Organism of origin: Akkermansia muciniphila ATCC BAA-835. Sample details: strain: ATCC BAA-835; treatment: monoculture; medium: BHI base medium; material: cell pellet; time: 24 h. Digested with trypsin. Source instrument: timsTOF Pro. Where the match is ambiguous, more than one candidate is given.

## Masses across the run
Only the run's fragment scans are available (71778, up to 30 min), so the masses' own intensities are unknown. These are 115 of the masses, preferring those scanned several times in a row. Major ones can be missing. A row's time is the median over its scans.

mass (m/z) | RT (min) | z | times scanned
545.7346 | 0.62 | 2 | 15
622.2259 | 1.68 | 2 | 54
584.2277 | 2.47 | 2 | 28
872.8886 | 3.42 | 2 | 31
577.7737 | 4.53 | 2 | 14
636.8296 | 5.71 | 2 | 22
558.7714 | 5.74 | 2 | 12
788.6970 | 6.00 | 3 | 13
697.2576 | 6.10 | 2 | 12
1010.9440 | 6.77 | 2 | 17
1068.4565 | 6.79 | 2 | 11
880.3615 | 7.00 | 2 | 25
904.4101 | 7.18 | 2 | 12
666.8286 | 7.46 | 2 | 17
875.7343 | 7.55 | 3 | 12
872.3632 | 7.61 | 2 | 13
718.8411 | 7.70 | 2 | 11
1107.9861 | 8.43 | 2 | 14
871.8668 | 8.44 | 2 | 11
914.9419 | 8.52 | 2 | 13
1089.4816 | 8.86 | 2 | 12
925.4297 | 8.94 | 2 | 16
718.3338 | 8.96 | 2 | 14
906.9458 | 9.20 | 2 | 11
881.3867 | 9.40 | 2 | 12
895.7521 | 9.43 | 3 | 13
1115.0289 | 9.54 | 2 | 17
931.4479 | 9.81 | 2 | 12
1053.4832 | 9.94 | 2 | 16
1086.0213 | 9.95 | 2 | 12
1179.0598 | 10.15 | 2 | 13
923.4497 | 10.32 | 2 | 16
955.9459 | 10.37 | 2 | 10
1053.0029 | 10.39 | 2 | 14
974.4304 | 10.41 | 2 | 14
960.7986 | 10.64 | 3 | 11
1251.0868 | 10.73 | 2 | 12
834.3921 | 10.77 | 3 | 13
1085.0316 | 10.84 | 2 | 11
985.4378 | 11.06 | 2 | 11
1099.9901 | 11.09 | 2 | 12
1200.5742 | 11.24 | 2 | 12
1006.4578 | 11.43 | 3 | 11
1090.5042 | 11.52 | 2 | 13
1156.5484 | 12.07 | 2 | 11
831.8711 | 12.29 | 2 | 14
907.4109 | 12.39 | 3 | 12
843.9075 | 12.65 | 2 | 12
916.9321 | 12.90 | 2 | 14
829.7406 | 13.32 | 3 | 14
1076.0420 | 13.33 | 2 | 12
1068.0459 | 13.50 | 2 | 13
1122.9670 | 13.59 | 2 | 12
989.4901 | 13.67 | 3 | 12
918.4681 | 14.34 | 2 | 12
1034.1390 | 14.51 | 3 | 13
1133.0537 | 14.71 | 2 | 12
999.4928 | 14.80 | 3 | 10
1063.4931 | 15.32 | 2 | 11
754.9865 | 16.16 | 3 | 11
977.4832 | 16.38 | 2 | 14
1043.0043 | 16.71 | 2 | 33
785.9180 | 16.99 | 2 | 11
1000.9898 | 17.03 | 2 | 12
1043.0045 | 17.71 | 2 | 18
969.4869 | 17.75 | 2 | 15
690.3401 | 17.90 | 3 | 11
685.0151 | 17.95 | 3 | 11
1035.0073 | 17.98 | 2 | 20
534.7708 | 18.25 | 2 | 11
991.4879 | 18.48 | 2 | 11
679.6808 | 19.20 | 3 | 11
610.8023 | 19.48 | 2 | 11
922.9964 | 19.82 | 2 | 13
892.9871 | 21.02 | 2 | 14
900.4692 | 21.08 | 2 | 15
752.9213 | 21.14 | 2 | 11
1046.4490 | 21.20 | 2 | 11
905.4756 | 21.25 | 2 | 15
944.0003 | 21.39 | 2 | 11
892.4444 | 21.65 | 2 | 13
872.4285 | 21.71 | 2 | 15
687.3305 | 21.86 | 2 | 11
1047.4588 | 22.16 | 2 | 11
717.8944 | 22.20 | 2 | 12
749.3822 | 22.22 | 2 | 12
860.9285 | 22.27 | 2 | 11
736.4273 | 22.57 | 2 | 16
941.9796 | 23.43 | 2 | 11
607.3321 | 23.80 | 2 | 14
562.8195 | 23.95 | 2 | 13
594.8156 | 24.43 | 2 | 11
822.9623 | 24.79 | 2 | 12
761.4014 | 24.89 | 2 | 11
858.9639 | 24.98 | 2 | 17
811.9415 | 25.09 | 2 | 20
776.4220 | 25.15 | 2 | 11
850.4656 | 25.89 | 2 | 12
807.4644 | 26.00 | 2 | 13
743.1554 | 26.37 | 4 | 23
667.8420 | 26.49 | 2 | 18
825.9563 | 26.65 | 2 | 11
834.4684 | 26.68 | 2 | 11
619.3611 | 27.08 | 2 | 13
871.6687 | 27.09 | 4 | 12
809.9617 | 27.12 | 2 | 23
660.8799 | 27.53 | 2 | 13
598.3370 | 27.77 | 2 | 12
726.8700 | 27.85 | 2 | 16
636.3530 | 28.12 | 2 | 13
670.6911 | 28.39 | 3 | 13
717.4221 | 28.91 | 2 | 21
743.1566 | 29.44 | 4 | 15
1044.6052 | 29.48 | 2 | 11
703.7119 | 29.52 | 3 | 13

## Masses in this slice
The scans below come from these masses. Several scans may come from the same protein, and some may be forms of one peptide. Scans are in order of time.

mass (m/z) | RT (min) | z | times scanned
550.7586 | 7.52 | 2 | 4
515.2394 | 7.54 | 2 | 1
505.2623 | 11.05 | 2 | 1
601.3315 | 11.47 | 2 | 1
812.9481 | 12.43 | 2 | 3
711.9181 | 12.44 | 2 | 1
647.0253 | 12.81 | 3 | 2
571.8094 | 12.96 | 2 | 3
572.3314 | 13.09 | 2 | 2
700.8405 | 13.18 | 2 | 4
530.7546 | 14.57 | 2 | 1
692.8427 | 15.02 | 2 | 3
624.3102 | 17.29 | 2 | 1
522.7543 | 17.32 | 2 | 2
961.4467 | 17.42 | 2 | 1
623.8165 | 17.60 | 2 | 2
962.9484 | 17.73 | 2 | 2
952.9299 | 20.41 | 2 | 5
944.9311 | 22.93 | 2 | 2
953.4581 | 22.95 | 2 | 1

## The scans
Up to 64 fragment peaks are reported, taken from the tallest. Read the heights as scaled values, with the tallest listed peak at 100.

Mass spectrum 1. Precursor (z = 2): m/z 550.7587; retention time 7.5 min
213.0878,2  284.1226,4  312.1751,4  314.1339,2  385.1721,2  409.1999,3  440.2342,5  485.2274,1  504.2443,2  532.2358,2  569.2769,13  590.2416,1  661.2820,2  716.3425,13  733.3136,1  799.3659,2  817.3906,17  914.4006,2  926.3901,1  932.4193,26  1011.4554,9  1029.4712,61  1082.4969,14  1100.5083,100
Proposed peptide: APDTFEQHR
P(correct): 99%
Competing matches: none in contention
Annotation:
p+ 1100.5083
y8+ 1029.4712
y7+ 932.4193
y6+ 817.3906
y5+ 716.3425
y4+ 569.2769
y8-H2O+ 1011.4554
y3+ 440.2342
y2+ 312.1751
b3+ 284.1226
y6++ 409.1999
b5+ 532.2358
b4+ 385.1721
y7-H2O+ 914.4006
int. PDT 314.1339
a5+ 504.2443
int. PD 213.0878
b6+ 661.2820
b8+ 926.3901
int. PDTFE 590.2416

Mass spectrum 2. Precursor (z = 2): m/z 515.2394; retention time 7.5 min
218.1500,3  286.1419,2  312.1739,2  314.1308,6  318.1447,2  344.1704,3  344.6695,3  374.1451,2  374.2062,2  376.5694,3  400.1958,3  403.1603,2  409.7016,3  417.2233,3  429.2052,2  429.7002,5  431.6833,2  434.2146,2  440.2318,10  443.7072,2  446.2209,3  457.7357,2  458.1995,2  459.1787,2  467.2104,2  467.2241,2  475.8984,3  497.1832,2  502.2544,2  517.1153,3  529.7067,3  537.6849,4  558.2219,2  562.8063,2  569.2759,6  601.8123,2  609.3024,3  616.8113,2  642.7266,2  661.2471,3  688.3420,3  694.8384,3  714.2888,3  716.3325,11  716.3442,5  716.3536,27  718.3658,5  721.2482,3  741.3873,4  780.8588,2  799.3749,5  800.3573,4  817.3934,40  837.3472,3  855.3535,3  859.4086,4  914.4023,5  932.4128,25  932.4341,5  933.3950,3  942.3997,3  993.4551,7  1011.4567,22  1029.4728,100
Against scan 1, this peptide measures about 71.04 Da lighter. Recurring here: that scan's y2+, y3+, y4+, y5+, y6+ and y7+. Moved by the same mass: scan 1's b4+ to 314.1308 (b3+ here), b8+ to 855.3535 (b7+ here).
Proposed peptide: PDTFEQHR
P(correct): 99%
Competing matches: none in contention
Annotation:
y6+ 817.3934
y7+ 932.4128
y3+ 440.2318
y4+ 569.2759
b3+ 314.1308
y6-H2O+ 799.3749
y5+ 716.3442
y7-H2O+ 914.4023
y6-NH3+ 800.3573
b7+ 855.3535
y6-H2O++ 400.1958
b7-H2O+ 837.3472
a3+ 286.1419
y2+ 312.1739
y7-NH3++ 458.1995

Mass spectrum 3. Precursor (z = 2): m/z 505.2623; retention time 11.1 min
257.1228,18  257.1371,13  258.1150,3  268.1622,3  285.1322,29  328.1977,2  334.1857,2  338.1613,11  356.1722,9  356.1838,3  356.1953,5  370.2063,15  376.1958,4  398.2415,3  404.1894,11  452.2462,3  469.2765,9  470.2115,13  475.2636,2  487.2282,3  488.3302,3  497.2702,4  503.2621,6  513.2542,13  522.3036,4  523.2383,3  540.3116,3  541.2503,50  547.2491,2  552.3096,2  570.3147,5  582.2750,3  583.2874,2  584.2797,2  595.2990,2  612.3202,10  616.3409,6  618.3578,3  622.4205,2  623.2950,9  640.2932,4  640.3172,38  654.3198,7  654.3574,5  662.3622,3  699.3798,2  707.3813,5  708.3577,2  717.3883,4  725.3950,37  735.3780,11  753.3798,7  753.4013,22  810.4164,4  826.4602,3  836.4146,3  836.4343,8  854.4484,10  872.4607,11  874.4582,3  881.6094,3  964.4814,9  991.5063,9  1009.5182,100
Proposed peptide: HFANAVLTH
P(correct): 99%
Competing matches: none in contention
Annotation:
p+ 1009.5182
b5+ 541.2503
b6+ 640.3172
y7+ 725.3950
b2+ 285.1322
b7+ 753.4013
y2+ 257.1228
y3+ 370.2063
a5+ 513.2542
b4+ 470.2115
a2+ 257.1371
b3-H2O+ 338.1613
int. FANA 404.1894
y8+ 872.4607
a6+ 612.3202
b8+ 854.4484
y4+ 469.2765
b3+ 356.1722
b6-NH3+ 623.2950
b8-H2O+ 836.4343
y6+ 654.3574
y7-H2O+ 707.3813
y5-H2O+ 522.3036
int. NAVL 398.2415
b5-H2O+ 523.2383
y5+ 540.3116
y7-NH3+ 708.3577

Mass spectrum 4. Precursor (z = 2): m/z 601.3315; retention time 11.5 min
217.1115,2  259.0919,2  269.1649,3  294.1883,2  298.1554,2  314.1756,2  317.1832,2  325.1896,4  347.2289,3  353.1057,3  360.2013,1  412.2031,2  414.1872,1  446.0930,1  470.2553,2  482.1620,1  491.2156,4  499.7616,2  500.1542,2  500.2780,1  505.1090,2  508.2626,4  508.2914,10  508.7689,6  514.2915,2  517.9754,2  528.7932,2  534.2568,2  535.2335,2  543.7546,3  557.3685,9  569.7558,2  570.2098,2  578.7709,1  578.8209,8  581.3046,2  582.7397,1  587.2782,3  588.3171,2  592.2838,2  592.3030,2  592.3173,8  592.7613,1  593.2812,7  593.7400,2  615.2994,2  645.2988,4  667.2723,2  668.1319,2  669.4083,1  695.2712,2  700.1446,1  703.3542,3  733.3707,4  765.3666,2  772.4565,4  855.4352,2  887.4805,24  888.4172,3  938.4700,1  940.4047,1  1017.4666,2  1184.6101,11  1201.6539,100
Proposed peptide: WKDSQPLTVK
P(correct): 99%
Competing matches: none in contention
Annotation:
p+ 1201.6539
y8+ 887.4805
y9++ 508.2914
y5+ 557.3685
b5+ 645.2988
y7+ 772.4565
y3+ 347.2289
b7+ 855.4352
b2-NH3+ 298.1554
b8-H2O+ 938.4700

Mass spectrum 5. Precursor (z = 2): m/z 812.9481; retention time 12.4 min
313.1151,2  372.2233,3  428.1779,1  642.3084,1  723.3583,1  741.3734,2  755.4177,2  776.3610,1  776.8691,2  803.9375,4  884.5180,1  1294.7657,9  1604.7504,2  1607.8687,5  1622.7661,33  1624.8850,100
Proposed peptide: DSQPLTVKPSSLPQK
P(correct): 90%
Competing matches: none in contention
Annotation:
p+ 1624.8850
y12+ 1294.7657
p-H2O++ 803.9375
y3+ 372.2233
b7+ 741.3734
b3-H2O+ 313.1151
b7-H2O+ 723.3583
b6+ 642.3084
y8+ 884.5180
b4+ 428.1779

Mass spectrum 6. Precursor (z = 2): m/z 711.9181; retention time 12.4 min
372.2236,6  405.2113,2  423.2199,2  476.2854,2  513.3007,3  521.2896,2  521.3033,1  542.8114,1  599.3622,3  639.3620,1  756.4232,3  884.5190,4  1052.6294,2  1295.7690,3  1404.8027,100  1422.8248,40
Proposed peptide: QPLTVKPSSLPQK
P(correct): 90%
Competing matches: none in contention
Annotation:
p+ 1422.8248
y3+ 372.2236
y8+ 884.5190
y7+ 756.4232
y11++ 599.3622
b4-NH3+ 423.2199
b5-H2O+ 521.3033

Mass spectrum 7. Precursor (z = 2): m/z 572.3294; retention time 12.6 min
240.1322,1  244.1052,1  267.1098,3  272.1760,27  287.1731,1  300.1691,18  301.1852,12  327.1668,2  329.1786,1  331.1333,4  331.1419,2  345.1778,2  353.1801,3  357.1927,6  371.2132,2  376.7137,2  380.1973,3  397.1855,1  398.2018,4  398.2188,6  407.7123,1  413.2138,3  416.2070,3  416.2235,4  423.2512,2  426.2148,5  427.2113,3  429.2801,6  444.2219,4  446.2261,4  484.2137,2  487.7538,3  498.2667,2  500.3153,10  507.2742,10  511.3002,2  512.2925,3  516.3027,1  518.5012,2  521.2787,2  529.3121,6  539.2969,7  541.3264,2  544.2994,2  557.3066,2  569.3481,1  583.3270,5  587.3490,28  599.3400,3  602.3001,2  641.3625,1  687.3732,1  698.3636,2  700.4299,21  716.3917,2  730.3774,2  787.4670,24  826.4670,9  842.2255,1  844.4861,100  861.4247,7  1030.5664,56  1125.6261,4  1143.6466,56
Proposed peptide: IWGSLSAKPGK
P(correct): 99%
Competing matches: none in contention
Annotation:
y9+ 844.4861
y10+ 1030.5664
p+ 1143.6466
y6+ 587.3490
a2+ 272.1760
y8+ 787.4670
y7+ 700.4299
b2+ 300.1691
y3+ 301.1852
y5+ 500.3153
y10-NH3++ 507.2742
y9-H2O+ 826.4670
b5-H2O+ 539.2969
y4+ 429.2801
a5+ 529.3121
b3+ 357.1927
b4-H2O+ 426.2148
b4+ 444.2219
b5+ 557.3066
int. GSLS 345.1778
int. WG 244.1052

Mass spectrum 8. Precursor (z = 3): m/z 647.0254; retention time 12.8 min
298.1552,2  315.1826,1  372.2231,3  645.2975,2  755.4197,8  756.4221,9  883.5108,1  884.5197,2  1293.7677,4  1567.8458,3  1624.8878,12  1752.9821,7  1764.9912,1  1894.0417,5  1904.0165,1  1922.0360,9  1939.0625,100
Relative to scan 6, the neutral mass is about 516.23 Da heavier. Shared peaks include scan 6's y3+, y7+ and y8+.
Proposed peptide: WKDSQPLTVKPSSLPQK
P(correct): 90%
Competing matches: none in contention
Annotation:
p+ 1939.0625
y15+ 1624.8878
y7+ 756.4221
y16+ 1752.9821
b14+ 1567.8458
y3+ 372.2231
b2-NH3+ 298.1552
b5+ 645.2975
y8+ 884.5197
b2+ 315.1826

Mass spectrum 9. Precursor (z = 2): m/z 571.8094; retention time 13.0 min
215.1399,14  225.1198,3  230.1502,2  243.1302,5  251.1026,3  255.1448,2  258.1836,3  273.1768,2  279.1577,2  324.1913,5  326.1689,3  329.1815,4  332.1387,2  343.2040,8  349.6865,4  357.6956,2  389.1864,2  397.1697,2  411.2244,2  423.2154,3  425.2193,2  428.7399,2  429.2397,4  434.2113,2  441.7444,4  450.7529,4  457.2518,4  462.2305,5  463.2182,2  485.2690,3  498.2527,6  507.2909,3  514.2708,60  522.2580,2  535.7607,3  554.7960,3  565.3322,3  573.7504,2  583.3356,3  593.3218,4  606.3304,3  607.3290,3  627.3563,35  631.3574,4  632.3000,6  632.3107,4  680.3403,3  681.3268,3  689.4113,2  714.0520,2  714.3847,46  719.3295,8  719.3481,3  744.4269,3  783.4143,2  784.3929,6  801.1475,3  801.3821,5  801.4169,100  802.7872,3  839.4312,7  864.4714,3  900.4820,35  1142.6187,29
Proposed peptide: ELVSSIGNAPR
P(correct): 99%
Competing matches: none in contention
Annotation:
y8+ 801.4169
y5+ 514.2708
y7+ 714.3847
y9+ 900.4820
y6+ 627.3563
a2+ 215.1399
y3+ 343.2040
y8-NH3+ 784.3929
b5-H2O+ 498.2527
b2+ 243.1302
b3-H2O+ 324.1913
y9-H2O++ 441.7444
y4+ 457.2518
y9++ 450.7529
b4+ 429.2397
y10++ 507.2909
b2-H2O+ 225.1198
b4-H2O+ 411.2244
y2-NH3+ 255.1448
y7++ 357.6956
y8-H2O+ 783.4143

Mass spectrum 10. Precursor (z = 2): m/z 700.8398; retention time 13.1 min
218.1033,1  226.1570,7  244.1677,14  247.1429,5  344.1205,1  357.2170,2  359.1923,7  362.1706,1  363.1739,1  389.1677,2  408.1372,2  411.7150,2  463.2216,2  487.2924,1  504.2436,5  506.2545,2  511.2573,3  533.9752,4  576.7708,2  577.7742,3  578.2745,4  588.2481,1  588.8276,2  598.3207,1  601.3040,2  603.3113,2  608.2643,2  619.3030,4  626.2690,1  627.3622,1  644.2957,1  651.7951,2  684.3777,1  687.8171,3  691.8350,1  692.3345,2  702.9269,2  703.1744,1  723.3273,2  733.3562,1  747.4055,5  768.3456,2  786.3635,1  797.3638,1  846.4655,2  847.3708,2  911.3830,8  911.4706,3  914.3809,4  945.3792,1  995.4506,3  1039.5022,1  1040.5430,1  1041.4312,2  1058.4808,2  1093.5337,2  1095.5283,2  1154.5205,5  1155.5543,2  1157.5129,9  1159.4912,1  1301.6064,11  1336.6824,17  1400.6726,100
Proposed peptide: VFDEYM(+15.99)LKDPK
P(correct): 99%
Competing matches: none in contention
Annotation:
p+ 1400.6726
y2+ 244.1677
y10+ 1301.6064
b9+ 1157.5129
y3+ 359.1923
y2-H2O+ 226.1570
y9+ 1154.5205
b2+ 247.1429
y6+ 747.4055
b7+ 914.3809
y9++ M+1 578.2745
y9++ 577.7742
y8-H2O++ 511.2573
y7-CH4SO+ 846.4655
p-NH3++ 692.3345
int. DEY 408.1372
y4+ 487.2924
y8+ 1039.5022
b3+ 362.1706
p-H2O++ 691.8350

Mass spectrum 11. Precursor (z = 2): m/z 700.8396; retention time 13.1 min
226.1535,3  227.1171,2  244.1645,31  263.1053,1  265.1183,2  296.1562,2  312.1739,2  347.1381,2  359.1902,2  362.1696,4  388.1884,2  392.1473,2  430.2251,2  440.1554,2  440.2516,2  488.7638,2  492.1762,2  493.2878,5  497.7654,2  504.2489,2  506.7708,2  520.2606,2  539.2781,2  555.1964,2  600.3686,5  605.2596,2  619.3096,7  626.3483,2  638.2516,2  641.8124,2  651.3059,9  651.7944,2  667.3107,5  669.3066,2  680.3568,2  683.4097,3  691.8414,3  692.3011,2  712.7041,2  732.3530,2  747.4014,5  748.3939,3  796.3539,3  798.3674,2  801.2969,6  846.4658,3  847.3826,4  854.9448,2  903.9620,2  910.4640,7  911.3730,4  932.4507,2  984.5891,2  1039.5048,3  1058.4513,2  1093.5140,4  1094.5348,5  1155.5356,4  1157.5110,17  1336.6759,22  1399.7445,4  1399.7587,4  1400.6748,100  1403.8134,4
The same precursor as scan 10 and at about the same time. Shared peaks include that scan's b3+, b9+, y2+, y3+, y6+ and y8+.
Proposed peptide: VFDEYM(+15.99)LKDPK
P(correct): 99%
Competing matches: none in contention
Annotation:
p+ 1400.6748
y2+ 244.1645
b9+ 1157.5110
y10++ 651.3059
y7+ 910.4640
y5+ 600.3686
y6+ 747.4014
b3+ 362.1696
b9-CH4SO+ 1093.5140
y2-H2O+ 226.1535
y8+ 1039.5048
y7-CH4SO+ 846.4658
y3+ 359.1902
y8++ 520.2606
int. M(+15.99)LKD 504.2489

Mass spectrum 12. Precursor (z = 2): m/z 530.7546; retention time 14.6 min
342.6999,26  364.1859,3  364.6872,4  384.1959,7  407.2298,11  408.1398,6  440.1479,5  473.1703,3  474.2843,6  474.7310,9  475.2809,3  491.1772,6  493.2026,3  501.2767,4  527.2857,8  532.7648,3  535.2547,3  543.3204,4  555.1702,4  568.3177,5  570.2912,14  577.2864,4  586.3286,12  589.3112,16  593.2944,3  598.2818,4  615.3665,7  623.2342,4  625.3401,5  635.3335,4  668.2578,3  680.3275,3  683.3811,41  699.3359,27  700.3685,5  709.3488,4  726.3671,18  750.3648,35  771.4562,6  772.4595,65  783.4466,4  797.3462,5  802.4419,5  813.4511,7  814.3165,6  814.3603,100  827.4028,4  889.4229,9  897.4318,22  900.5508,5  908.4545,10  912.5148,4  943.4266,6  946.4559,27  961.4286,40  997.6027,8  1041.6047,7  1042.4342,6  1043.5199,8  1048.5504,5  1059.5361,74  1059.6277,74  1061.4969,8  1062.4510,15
Against scan 11, this peptide measures about 340.17 Da lighter. Moved by the same mass: scan 11's y6+ to 407.2298 (y3+ here), y7+ to 570.2912 (y4+ here), y8+ to 699.3359 (y5+ here).
Proposed peptide: VFDEYM(+15.99)LK
P(correct): 99%
Competing matches: none in contention
Annotation:
y6+ 814.3603
y7+ 961.4286
y6-CH4SO+ 750.3648
y5+ 699.3359
y7-CH4SO+ 897.4318
y4+ 570.2912
y3+ 407.2298
int. DEY 408.1398
int. EYM(+15.99) 440.1479
y5-CH4SO+ 635.3335
int. DEYM(+15.99) 555.1702

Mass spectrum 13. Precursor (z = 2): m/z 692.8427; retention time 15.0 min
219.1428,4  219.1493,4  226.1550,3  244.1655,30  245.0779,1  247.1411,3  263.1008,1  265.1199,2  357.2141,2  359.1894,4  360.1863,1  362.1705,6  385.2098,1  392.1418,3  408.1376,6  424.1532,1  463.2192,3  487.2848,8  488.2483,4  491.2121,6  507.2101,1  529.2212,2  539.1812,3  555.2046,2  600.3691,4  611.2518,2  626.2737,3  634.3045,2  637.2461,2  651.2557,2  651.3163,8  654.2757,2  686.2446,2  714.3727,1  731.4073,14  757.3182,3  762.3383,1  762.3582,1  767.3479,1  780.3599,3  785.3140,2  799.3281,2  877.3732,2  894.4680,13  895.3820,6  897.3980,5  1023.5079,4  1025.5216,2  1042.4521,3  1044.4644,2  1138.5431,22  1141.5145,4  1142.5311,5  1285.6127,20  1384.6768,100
Relative to scan 11, the neutral mass is about 15.99 Da lighter. The peaks in common include that scan's b3+, y2+, y3+ and y5+. Moved by the same mass: scan 11's b9+ to 1141.5145, y6+ to 731.4073, y7+ to 894.4680, y8+ to 1023.5079.
Proposed peptide: VFDEYMLKDPK
P(correct): 99%
Competing matches: none in contention
Annotation:
p+ 1384.6768
y2+ 244.1655
y9+ 1138.5431
y10+ 1285.6127
y6+ 731.4073
y7+ 894.4680
y4+ 487.2848
b4+ 491.2121
b3+ 362.1705
int. DEY 408.1376
a2+ 219.1493
b9+ 1141.5145
y8+ 1023.5079
y5+ 600.3691
y3+ 359.1894
int. MLKD 488.2483
a4+ 463.2192
int. FDE 392.1418
y2-H2O+ 226.1550
a6+ 757.3182
int. DEYM 539.1812
b2+ 247.1411
int. LKD 357.2141
b5+ 654.2757
b6+ 785.3140
int. FDEY 555.2046
y10-H2O++ 634.3045
int. DE 245.0779
y6-NH3+ 714.3727
int. FD 263.1008
int. EYM 424.1532

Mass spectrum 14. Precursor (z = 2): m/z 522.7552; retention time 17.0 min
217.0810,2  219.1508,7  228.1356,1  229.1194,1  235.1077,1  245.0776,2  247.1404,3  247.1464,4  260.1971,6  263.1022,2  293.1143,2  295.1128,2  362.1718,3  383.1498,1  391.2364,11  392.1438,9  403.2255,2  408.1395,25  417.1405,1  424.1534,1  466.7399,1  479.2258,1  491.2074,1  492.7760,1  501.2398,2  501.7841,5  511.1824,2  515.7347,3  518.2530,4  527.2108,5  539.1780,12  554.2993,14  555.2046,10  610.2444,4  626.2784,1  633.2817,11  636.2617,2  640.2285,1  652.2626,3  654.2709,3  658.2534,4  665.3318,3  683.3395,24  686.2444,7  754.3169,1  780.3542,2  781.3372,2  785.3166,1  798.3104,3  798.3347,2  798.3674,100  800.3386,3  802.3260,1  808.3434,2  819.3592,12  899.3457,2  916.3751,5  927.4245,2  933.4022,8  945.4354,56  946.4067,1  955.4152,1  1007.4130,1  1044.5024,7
Relative to scan 12, this peptide measures about 16.00 Da lighter. Shifted by that mass: that scan's y3+ to 391.2364, y4+ to 554.2993, y5+ to 683.3395, y6+ to 798.3674, y7+ to 945.4354.
Proposed peptide: VFDEYMLK
P(correct): 99%
Competing matches: none in contention
Annotation:
y6+ 798.3674
y7+ 945.4354
int. DEY 408.1395
y5+ 683.3395
y4+ 554.2993
int. DEYM 539.1780
y3+ 391.2364
int. FDEY 555.2046
int. FDE 392.1438
a2+ 219.1508
p+ 1044.5024
y2+ 260.1971
b2+ 247.1464
b3+ 362.1718
y5-H2O+ 665.3318
b5+ 654.2709
int. EY 293.1143
y6-H2O+ 780.3542
int. DE 245.0776
y6-NH3+ 781.3372
b5-H2O+ 636.2617
int. DE-CO 217.0810
int. FD 263.1022
y7-H2O+ 927.4245
int. YM 295.1128
a5+ 626.2784
int. EYM 424.1534
int. FD-CO 235.1077
b6+ 785.3166
b4+ 491.2074

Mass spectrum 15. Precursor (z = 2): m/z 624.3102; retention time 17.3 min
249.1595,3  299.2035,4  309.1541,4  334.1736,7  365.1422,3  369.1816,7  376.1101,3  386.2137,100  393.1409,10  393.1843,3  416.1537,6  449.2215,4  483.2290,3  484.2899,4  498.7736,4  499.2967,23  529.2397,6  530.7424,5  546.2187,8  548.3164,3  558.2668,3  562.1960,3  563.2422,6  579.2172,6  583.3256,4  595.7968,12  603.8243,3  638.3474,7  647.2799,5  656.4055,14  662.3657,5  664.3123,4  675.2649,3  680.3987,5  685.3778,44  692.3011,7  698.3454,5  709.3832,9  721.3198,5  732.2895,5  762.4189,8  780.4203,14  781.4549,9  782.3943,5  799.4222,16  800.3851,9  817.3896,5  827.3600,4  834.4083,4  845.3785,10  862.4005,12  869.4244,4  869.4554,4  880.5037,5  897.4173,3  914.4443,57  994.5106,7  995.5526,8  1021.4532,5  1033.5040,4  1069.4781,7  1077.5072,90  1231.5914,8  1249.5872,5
Proposed peptide: GLYN(+0.98)NWIPNR
P(correct): 99%
Competing matches: none in contention
Annotation:
y3+ 386.2137
y8+ 1077.5072
y7+ 914.4443
y5+ 685.3778
y4+ 499.2967
y6+ 799.4222
y9++ 595.7968
b7+ 862.4005
int. YN(+0.98)N 393.1409
b7-NH3+ 845.3785
b5-NH3+ 546.2187
y3-NH3+ 369.1816
b3+ 334.1736
b5+ 563.2422
int. YN(+0.98)NW 579.2172
int. N(+0.98)NW 416.1537
int. N(+0.98)NWI 529.2397
y6-NH3+ 782.3943
b6-NH3+ 732.2895
y8-NH3++ 530.7424
a7+ 834.4083
y7-NH3++ 449.2215
y7-NH3+ 897.4173

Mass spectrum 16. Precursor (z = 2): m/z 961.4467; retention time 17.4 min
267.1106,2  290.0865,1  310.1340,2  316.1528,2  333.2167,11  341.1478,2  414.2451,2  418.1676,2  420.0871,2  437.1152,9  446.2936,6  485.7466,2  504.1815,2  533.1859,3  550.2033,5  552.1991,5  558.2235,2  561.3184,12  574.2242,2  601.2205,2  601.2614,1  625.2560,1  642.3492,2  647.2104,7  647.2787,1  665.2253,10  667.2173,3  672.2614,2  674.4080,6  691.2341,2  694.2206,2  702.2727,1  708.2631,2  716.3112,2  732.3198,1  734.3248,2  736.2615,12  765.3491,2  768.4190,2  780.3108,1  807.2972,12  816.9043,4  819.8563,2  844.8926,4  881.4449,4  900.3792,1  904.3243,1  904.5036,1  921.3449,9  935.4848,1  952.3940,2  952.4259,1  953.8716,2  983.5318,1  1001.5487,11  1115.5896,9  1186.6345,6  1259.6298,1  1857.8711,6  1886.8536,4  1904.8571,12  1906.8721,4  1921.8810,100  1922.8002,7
Proposed peptide: C(+57.02)EM(+15.99)LDAANPETIDLVSK
P(correct): 99%
Competing matches: none in contention
Annotation:
p+ 1921.8810
y5+ 561.3184
b7+ 807.2972
b6+ 736.2615
y9+ 1001.5487
y3+ 333.2167
b5+ 665.2253
b8+ 921.3449
b3+ 437.1152
y10+ 1115.5896
b5-H2O+ 647.2104
y11+ 1186.6345
y6+ 674.4080
y4+ 446.2936
b4+ 550.2033
y15++ 816.9043
y16++ 881.4449
a6+ 708.2631
b6-CH4SO+ 672.2614
int. NPE 341.1478
y9-H2O+ 983.5318
b8-NH3+ 904.3243
y8+ 904.5036
p-H2O++ 952.4259

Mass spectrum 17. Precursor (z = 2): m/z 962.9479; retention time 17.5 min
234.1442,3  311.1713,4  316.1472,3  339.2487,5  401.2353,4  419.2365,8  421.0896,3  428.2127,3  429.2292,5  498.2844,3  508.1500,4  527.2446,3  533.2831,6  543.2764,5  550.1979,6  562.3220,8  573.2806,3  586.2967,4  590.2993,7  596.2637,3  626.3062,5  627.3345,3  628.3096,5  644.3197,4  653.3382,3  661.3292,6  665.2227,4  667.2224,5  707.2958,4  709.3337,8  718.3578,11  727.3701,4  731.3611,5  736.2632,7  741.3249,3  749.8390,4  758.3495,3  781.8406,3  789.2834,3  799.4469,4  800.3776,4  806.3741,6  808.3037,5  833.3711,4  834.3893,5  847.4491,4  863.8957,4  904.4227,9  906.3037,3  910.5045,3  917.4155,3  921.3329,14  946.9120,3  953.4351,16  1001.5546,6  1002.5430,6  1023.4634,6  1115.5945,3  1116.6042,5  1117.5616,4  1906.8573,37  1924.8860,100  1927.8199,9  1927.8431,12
Proposed peptide: C(+57.02)EM(+15.99)LDAANPETIDLVSK picked at isotope +3
P(correct): 65%
Competing matches: none in contention
Annotation:
b8+ 921.3329
b6+ 736.2632
y9+ 1001.5546
b4+ 550.1979
y10+ M+1 1116.6042
b5+ 665.2227
b7-H2O+ 789.2834
y2+ 234.1442
y10+ 1115.5945

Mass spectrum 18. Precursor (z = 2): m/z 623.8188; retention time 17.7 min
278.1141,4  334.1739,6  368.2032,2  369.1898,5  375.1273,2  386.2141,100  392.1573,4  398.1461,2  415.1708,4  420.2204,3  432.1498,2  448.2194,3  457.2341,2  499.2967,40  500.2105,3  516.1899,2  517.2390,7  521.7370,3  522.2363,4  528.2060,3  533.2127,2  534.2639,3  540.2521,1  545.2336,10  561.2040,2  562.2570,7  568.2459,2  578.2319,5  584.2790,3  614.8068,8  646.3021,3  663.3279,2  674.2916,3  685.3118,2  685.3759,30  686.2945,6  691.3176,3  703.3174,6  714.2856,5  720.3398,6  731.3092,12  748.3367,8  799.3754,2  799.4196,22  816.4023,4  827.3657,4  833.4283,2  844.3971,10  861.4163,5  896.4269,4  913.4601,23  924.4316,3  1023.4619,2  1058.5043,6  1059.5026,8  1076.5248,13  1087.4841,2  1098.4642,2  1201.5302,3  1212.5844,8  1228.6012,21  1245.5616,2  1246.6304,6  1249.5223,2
Against scan 15, this peptide measures about 0.98 Da lighter. The peaks in common include scan 15's b3+, y3+, y4+, y5+ and y6+. Shifted by that mass: scan 15's b5+ to 562.2570, b7+ to 861.4163, y7+ to 913.4601, y8+ to 1076.5248.
Proposed peptide: GLYNNWIPNR
P(correct): 99%
Competing matches: none in contention
Annotation:
y3+ 386.2141
y4+ 499.2967
y5+ 685.3759
y7+ 913.4601
y6+ 799.4196
y8+ 1076.5248
b6-NH3+ 731.3092
b7-NH3+ 844.3971
b5-NH3+ 545.2336
b6+ 748.3367
y8-NH3+ 1059.5026
p-H2O++ 614.8068
b5+ 562.2570
b3+ 334.1739
a6+ 720.3398
p+ 1246.6304
int. YNNW 578.2319
y3-NH3+ 369.1898
b7+ 861.4163
y7-NH3+ 896.4269
int. YNN 392.1573
int. YN 278.1141
int. NNW 415.1708
a5+ 534.2639
a4+ 420.2204
b4+ 448.2194
a7+ 833.4283
y7++ 457.2341
y3-H2O+ 368.2032

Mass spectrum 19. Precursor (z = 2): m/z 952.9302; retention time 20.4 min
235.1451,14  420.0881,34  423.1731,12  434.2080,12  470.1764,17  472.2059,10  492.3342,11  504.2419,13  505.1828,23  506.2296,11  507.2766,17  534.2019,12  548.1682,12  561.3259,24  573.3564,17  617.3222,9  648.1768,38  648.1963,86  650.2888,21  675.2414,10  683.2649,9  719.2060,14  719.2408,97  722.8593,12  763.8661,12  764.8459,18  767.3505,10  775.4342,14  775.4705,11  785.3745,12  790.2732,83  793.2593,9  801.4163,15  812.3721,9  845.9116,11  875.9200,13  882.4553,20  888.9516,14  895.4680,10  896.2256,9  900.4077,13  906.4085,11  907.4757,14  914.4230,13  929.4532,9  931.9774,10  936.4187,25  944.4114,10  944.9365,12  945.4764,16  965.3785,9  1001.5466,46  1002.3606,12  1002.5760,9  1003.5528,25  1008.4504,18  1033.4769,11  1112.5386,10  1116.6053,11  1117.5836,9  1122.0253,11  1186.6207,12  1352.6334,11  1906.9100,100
Proposed peptide: C(+39.99)EM(+15.99)LDAANPETIDLVSK
P(correct): 40%
Competing matches: none in contention
Annotation:
b6+ 719.2408
b5+ 648.1963
b7+ 790.2732
y9+ 1001.5466
b3+ 420.0881
y5+ 561.3259
y11+ 1186.6207
y7+ 775.4705
p-NH3++ 944.4114

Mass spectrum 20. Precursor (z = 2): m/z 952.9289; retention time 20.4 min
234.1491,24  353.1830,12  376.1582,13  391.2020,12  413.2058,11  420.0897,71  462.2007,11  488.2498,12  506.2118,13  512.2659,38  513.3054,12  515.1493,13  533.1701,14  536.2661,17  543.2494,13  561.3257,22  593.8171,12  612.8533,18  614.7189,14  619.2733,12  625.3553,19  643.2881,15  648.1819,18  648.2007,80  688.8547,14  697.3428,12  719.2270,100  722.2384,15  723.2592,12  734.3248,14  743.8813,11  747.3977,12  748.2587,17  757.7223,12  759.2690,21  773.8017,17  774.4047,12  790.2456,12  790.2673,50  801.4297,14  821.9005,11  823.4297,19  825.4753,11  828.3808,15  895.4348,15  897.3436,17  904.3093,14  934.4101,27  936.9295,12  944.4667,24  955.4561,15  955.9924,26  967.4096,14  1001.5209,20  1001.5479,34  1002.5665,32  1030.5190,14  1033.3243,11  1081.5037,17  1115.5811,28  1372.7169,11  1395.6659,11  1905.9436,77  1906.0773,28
Relative to scan 16, this peptide measures about 17.04 Da lighter. Shared peaks include scan 16's y5+, y9+ and y10+. Shifted by that mass: that scan's b3+ to 420.0897, b4+ to 533.1701, b5+ to 648.2007, b6+ to 719.2270, b7+ to 790.2673.
Proposed peptide: C(+39.99)EM(+15.99)LDAANPETIDLVSK
P(correct): 55%
Competing matches: none in contention
Annotation:
b6+ 719.2270
b5+ 648.2007
b3+ 420.0897
b7+ 790.2673
y9+ 1001.5479
y10+ 1115.5811
y2+ 234.1491
y5+ 561.3257
b8+ 904.3093
b4+ 533.1701
y11++ 593.8171
y13+ 1372.7169

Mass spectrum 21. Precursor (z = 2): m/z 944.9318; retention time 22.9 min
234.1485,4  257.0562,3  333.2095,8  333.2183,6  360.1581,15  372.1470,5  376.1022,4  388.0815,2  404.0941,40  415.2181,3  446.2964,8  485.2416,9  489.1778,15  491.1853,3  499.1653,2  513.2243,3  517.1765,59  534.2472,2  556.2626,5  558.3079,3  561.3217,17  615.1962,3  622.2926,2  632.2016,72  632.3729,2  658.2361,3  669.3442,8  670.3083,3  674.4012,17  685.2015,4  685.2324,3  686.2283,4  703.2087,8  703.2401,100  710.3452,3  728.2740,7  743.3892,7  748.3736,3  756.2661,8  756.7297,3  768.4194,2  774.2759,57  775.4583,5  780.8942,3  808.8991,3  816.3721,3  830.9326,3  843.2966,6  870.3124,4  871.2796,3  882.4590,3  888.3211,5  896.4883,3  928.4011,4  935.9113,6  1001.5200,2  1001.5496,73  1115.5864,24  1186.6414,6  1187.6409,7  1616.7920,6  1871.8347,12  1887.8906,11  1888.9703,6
Relative to scan 16, the neutral mass is about 33.03 Da lighter. Recurring here: that scan's y3+, y4+, y5+, y6+, y9+, y10+ and y11+. Moved by the same mass: scan 16's b3+ to 404.0941, b4+ to 517.1765, b5+ to 632.2016, b6+ to 703.2401, b7+ to 774.2759.
Proposed peptide: C(+39.99)EMLDAANPETIDLVSK
P(correct): 70%
Competing matches: none in contention
Annotation:
b6+ 703.2401
y9+ 1001.5496
b5+ 632.2016
b4+ 517.1765
b7+ 774.2759
b3+ 404.0941
y10+ 1115.5864
y6+ 674.4012
y5+ 561.3217
a4+ 489.1778
int. MLD 360.1581
int. PETIDL 669.3442
b7-H2O+ 756.2661
y3+ 333.2095
y4+ 446.2964
y11+ M+1 1187.6409
y14++ 743.3892
y15+ 1616.7920
y11+ 1186.6414
int. DAAN 372.1470
int. PETID 556.2626
b8+ 888.3211
y7+ 775.4583
b8-H2O+ 870.3124
a3+ 376.1022
y2+ 234.1485
y10++ 558.3079
b6-H2O+ 685.2324
b8-NH3+ 871.2796
y15++ 808.8991
int. DLVS 415.2181
b4-H2O+ 499.1653

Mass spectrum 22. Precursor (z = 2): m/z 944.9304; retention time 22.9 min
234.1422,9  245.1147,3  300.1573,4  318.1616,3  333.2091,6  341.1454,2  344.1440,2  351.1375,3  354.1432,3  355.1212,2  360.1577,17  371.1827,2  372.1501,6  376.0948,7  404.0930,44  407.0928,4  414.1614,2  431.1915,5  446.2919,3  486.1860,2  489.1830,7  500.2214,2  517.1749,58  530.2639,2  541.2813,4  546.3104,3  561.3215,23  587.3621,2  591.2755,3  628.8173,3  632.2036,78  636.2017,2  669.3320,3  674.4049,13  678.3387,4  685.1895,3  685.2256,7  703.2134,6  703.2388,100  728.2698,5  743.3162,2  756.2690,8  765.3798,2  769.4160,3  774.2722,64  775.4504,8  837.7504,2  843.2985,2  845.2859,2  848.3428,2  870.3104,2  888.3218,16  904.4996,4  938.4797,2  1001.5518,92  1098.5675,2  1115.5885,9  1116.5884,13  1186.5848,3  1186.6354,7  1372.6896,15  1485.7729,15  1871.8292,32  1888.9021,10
Compared with scan 16, this peptide measures about 33.03 Da lighter. Recurring here: that scan's y3+, y4+, y5+, y6+, y8+, y9+, y10+ and y11+. Shifted by that mass: that scan's b3+ to 404.0930, b4+ to 517.1749, b5+ to 632.2036, b6+ to 703.2388, b7+ to 774.2722.
Proposed peptide: C(+39.99)EMLDAANPETIDLVSK
P(correct): 70%
Competing matches: none in contention
Annotation:
b6+ 703.2388
y9+ 1001.5518
b5+ 632.2036
b7+ 774.2722
b4+ 517.1749
b3+ 404.0930
y5+ 561.3215
int. MLD 360.1577
b8+ 888.3218
y13+ 1372.6896
y14+ 1485.7729
y6+ 674.4049
y2+ 234.1422
y10+ 1115.5885
y7+ 775.4504
b7-H2O+ 756.2690
b6-H2O+ 685.2256
y11+ 1186.6354
a3+ 376.0948
a4+ 489.1830
int. DAAN 372.1501
y3+ 333.2091
int. MLDA 431.1915
y8+ 904.4996
y13-NH3++ 678.3387
y4+ 446.2919
b8-H2O+ 870.3104
y10-NH3+ 1098.5675
int. NPE 341.1454

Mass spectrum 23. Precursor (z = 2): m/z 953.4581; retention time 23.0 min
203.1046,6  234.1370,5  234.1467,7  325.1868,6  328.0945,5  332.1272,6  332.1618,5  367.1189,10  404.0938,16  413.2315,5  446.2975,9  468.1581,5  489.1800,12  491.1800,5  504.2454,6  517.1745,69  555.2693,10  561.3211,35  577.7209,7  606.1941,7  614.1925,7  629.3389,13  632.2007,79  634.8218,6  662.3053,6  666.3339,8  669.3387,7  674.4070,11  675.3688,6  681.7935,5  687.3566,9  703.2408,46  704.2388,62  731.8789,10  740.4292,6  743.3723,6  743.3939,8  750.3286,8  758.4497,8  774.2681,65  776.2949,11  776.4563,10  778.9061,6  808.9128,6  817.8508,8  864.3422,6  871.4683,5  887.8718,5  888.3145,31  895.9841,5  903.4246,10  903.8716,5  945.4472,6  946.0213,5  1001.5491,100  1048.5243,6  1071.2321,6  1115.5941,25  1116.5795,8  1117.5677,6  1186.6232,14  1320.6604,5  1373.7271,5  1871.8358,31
Compared with scan 16, this peptide measures about 15.98 Da lighter. The peaks in common include that scan's y4+, y5+, y6+, y9+, y10+ and y11+. Shifted by that mass, divided by the ion's charge: scan 16's y15++ to 808.9128.
Proposed peptide: C(+57.02)EMLDAANPETIDLVSK
P(correct): 90%
Competing matches: none in contention
Annotation:
y9+ 1001.5491
y5+ 561.3211
b8-NH3+ 888.3145
y10+ 1115.5941
y11+ 1186.6232
y12++ 629.3389
y6+ 674.4070
y4+ 446.2975
y14++ 743.3939
y2+ 234.1467
y15++ 808.9128

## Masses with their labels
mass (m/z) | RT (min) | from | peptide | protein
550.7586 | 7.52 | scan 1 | APDTFEQHR | Amuc_2136
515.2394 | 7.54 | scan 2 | PDTFEQHR | Amuc_2136
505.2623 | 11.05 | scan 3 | HFANAVLTH | Amuc_2136
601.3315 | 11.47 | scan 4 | WKDSQPLTVK | Amuc_2136
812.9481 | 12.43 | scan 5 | DSQPLTVKPSSLPQK | Amuc_2136
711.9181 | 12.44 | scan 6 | QPLTVKPSSLPQK | Amuc_2136
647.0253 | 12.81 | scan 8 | WKDSQPLTVKPSSLPQK | Amuc_2136
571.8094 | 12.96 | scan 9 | ELVSSIGNAPR | Amuc_2136
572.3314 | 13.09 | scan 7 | IWGSLSAKPGK | Amuc_2136
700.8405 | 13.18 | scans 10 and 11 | VFDEYM(+15.99)LKDPK | Amuc_2136
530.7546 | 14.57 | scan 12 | VFDEYM(+15.99)LK | Amuc_2136
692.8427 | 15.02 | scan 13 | VFDEYMLKDPK | Amuc_2136
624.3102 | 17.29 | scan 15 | GLYN(+0.98)NWIPNR | Amuc_2136
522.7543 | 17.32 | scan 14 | VFDEYMLK | Amuc_2136
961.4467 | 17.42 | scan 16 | C(+57.02)EM(+15.99)LDAANPETIDLVSK | Amuc_2136
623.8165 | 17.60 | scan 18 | GLYNNWIPNR | Amuc_2136
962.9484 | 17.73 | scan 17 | C(+57.02)EM(+15.99)LDAANPETIDLVSK picked at isotope +3 (uncertain) | Amuc_2136, if the peptide is right
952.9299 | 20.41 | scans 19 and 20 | C(+39.99)EM(+15.99)LDAANPETIDLVSK (uncertain) | Amuc_2136, if the peptide is right
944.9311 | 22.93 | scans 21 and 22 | C(+39.99)EMLDAANPETIDLVSK (uncertain) | Amuc_2136, if the peptide is right
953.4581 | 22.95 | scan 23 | C(+57.02)EMLDAANPETIDLVSK | Amuc_2136

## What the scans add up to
- Scans 1, 2, 3, 4, 5, 6, 7, 8, 9, 10, 11, 12, 13, 14, 15, 16, 18 and 23: 13 peptides of Beta-hexosaminidase Amuc_2136 (Amuc_2136, B2UPR7). These scans cover residues 368-395, 423-431, 441-451, 506-515, 573-592 and 599-615 of its 756 residues. Scans 17, 19, 20, 21 and 22 may belong here too.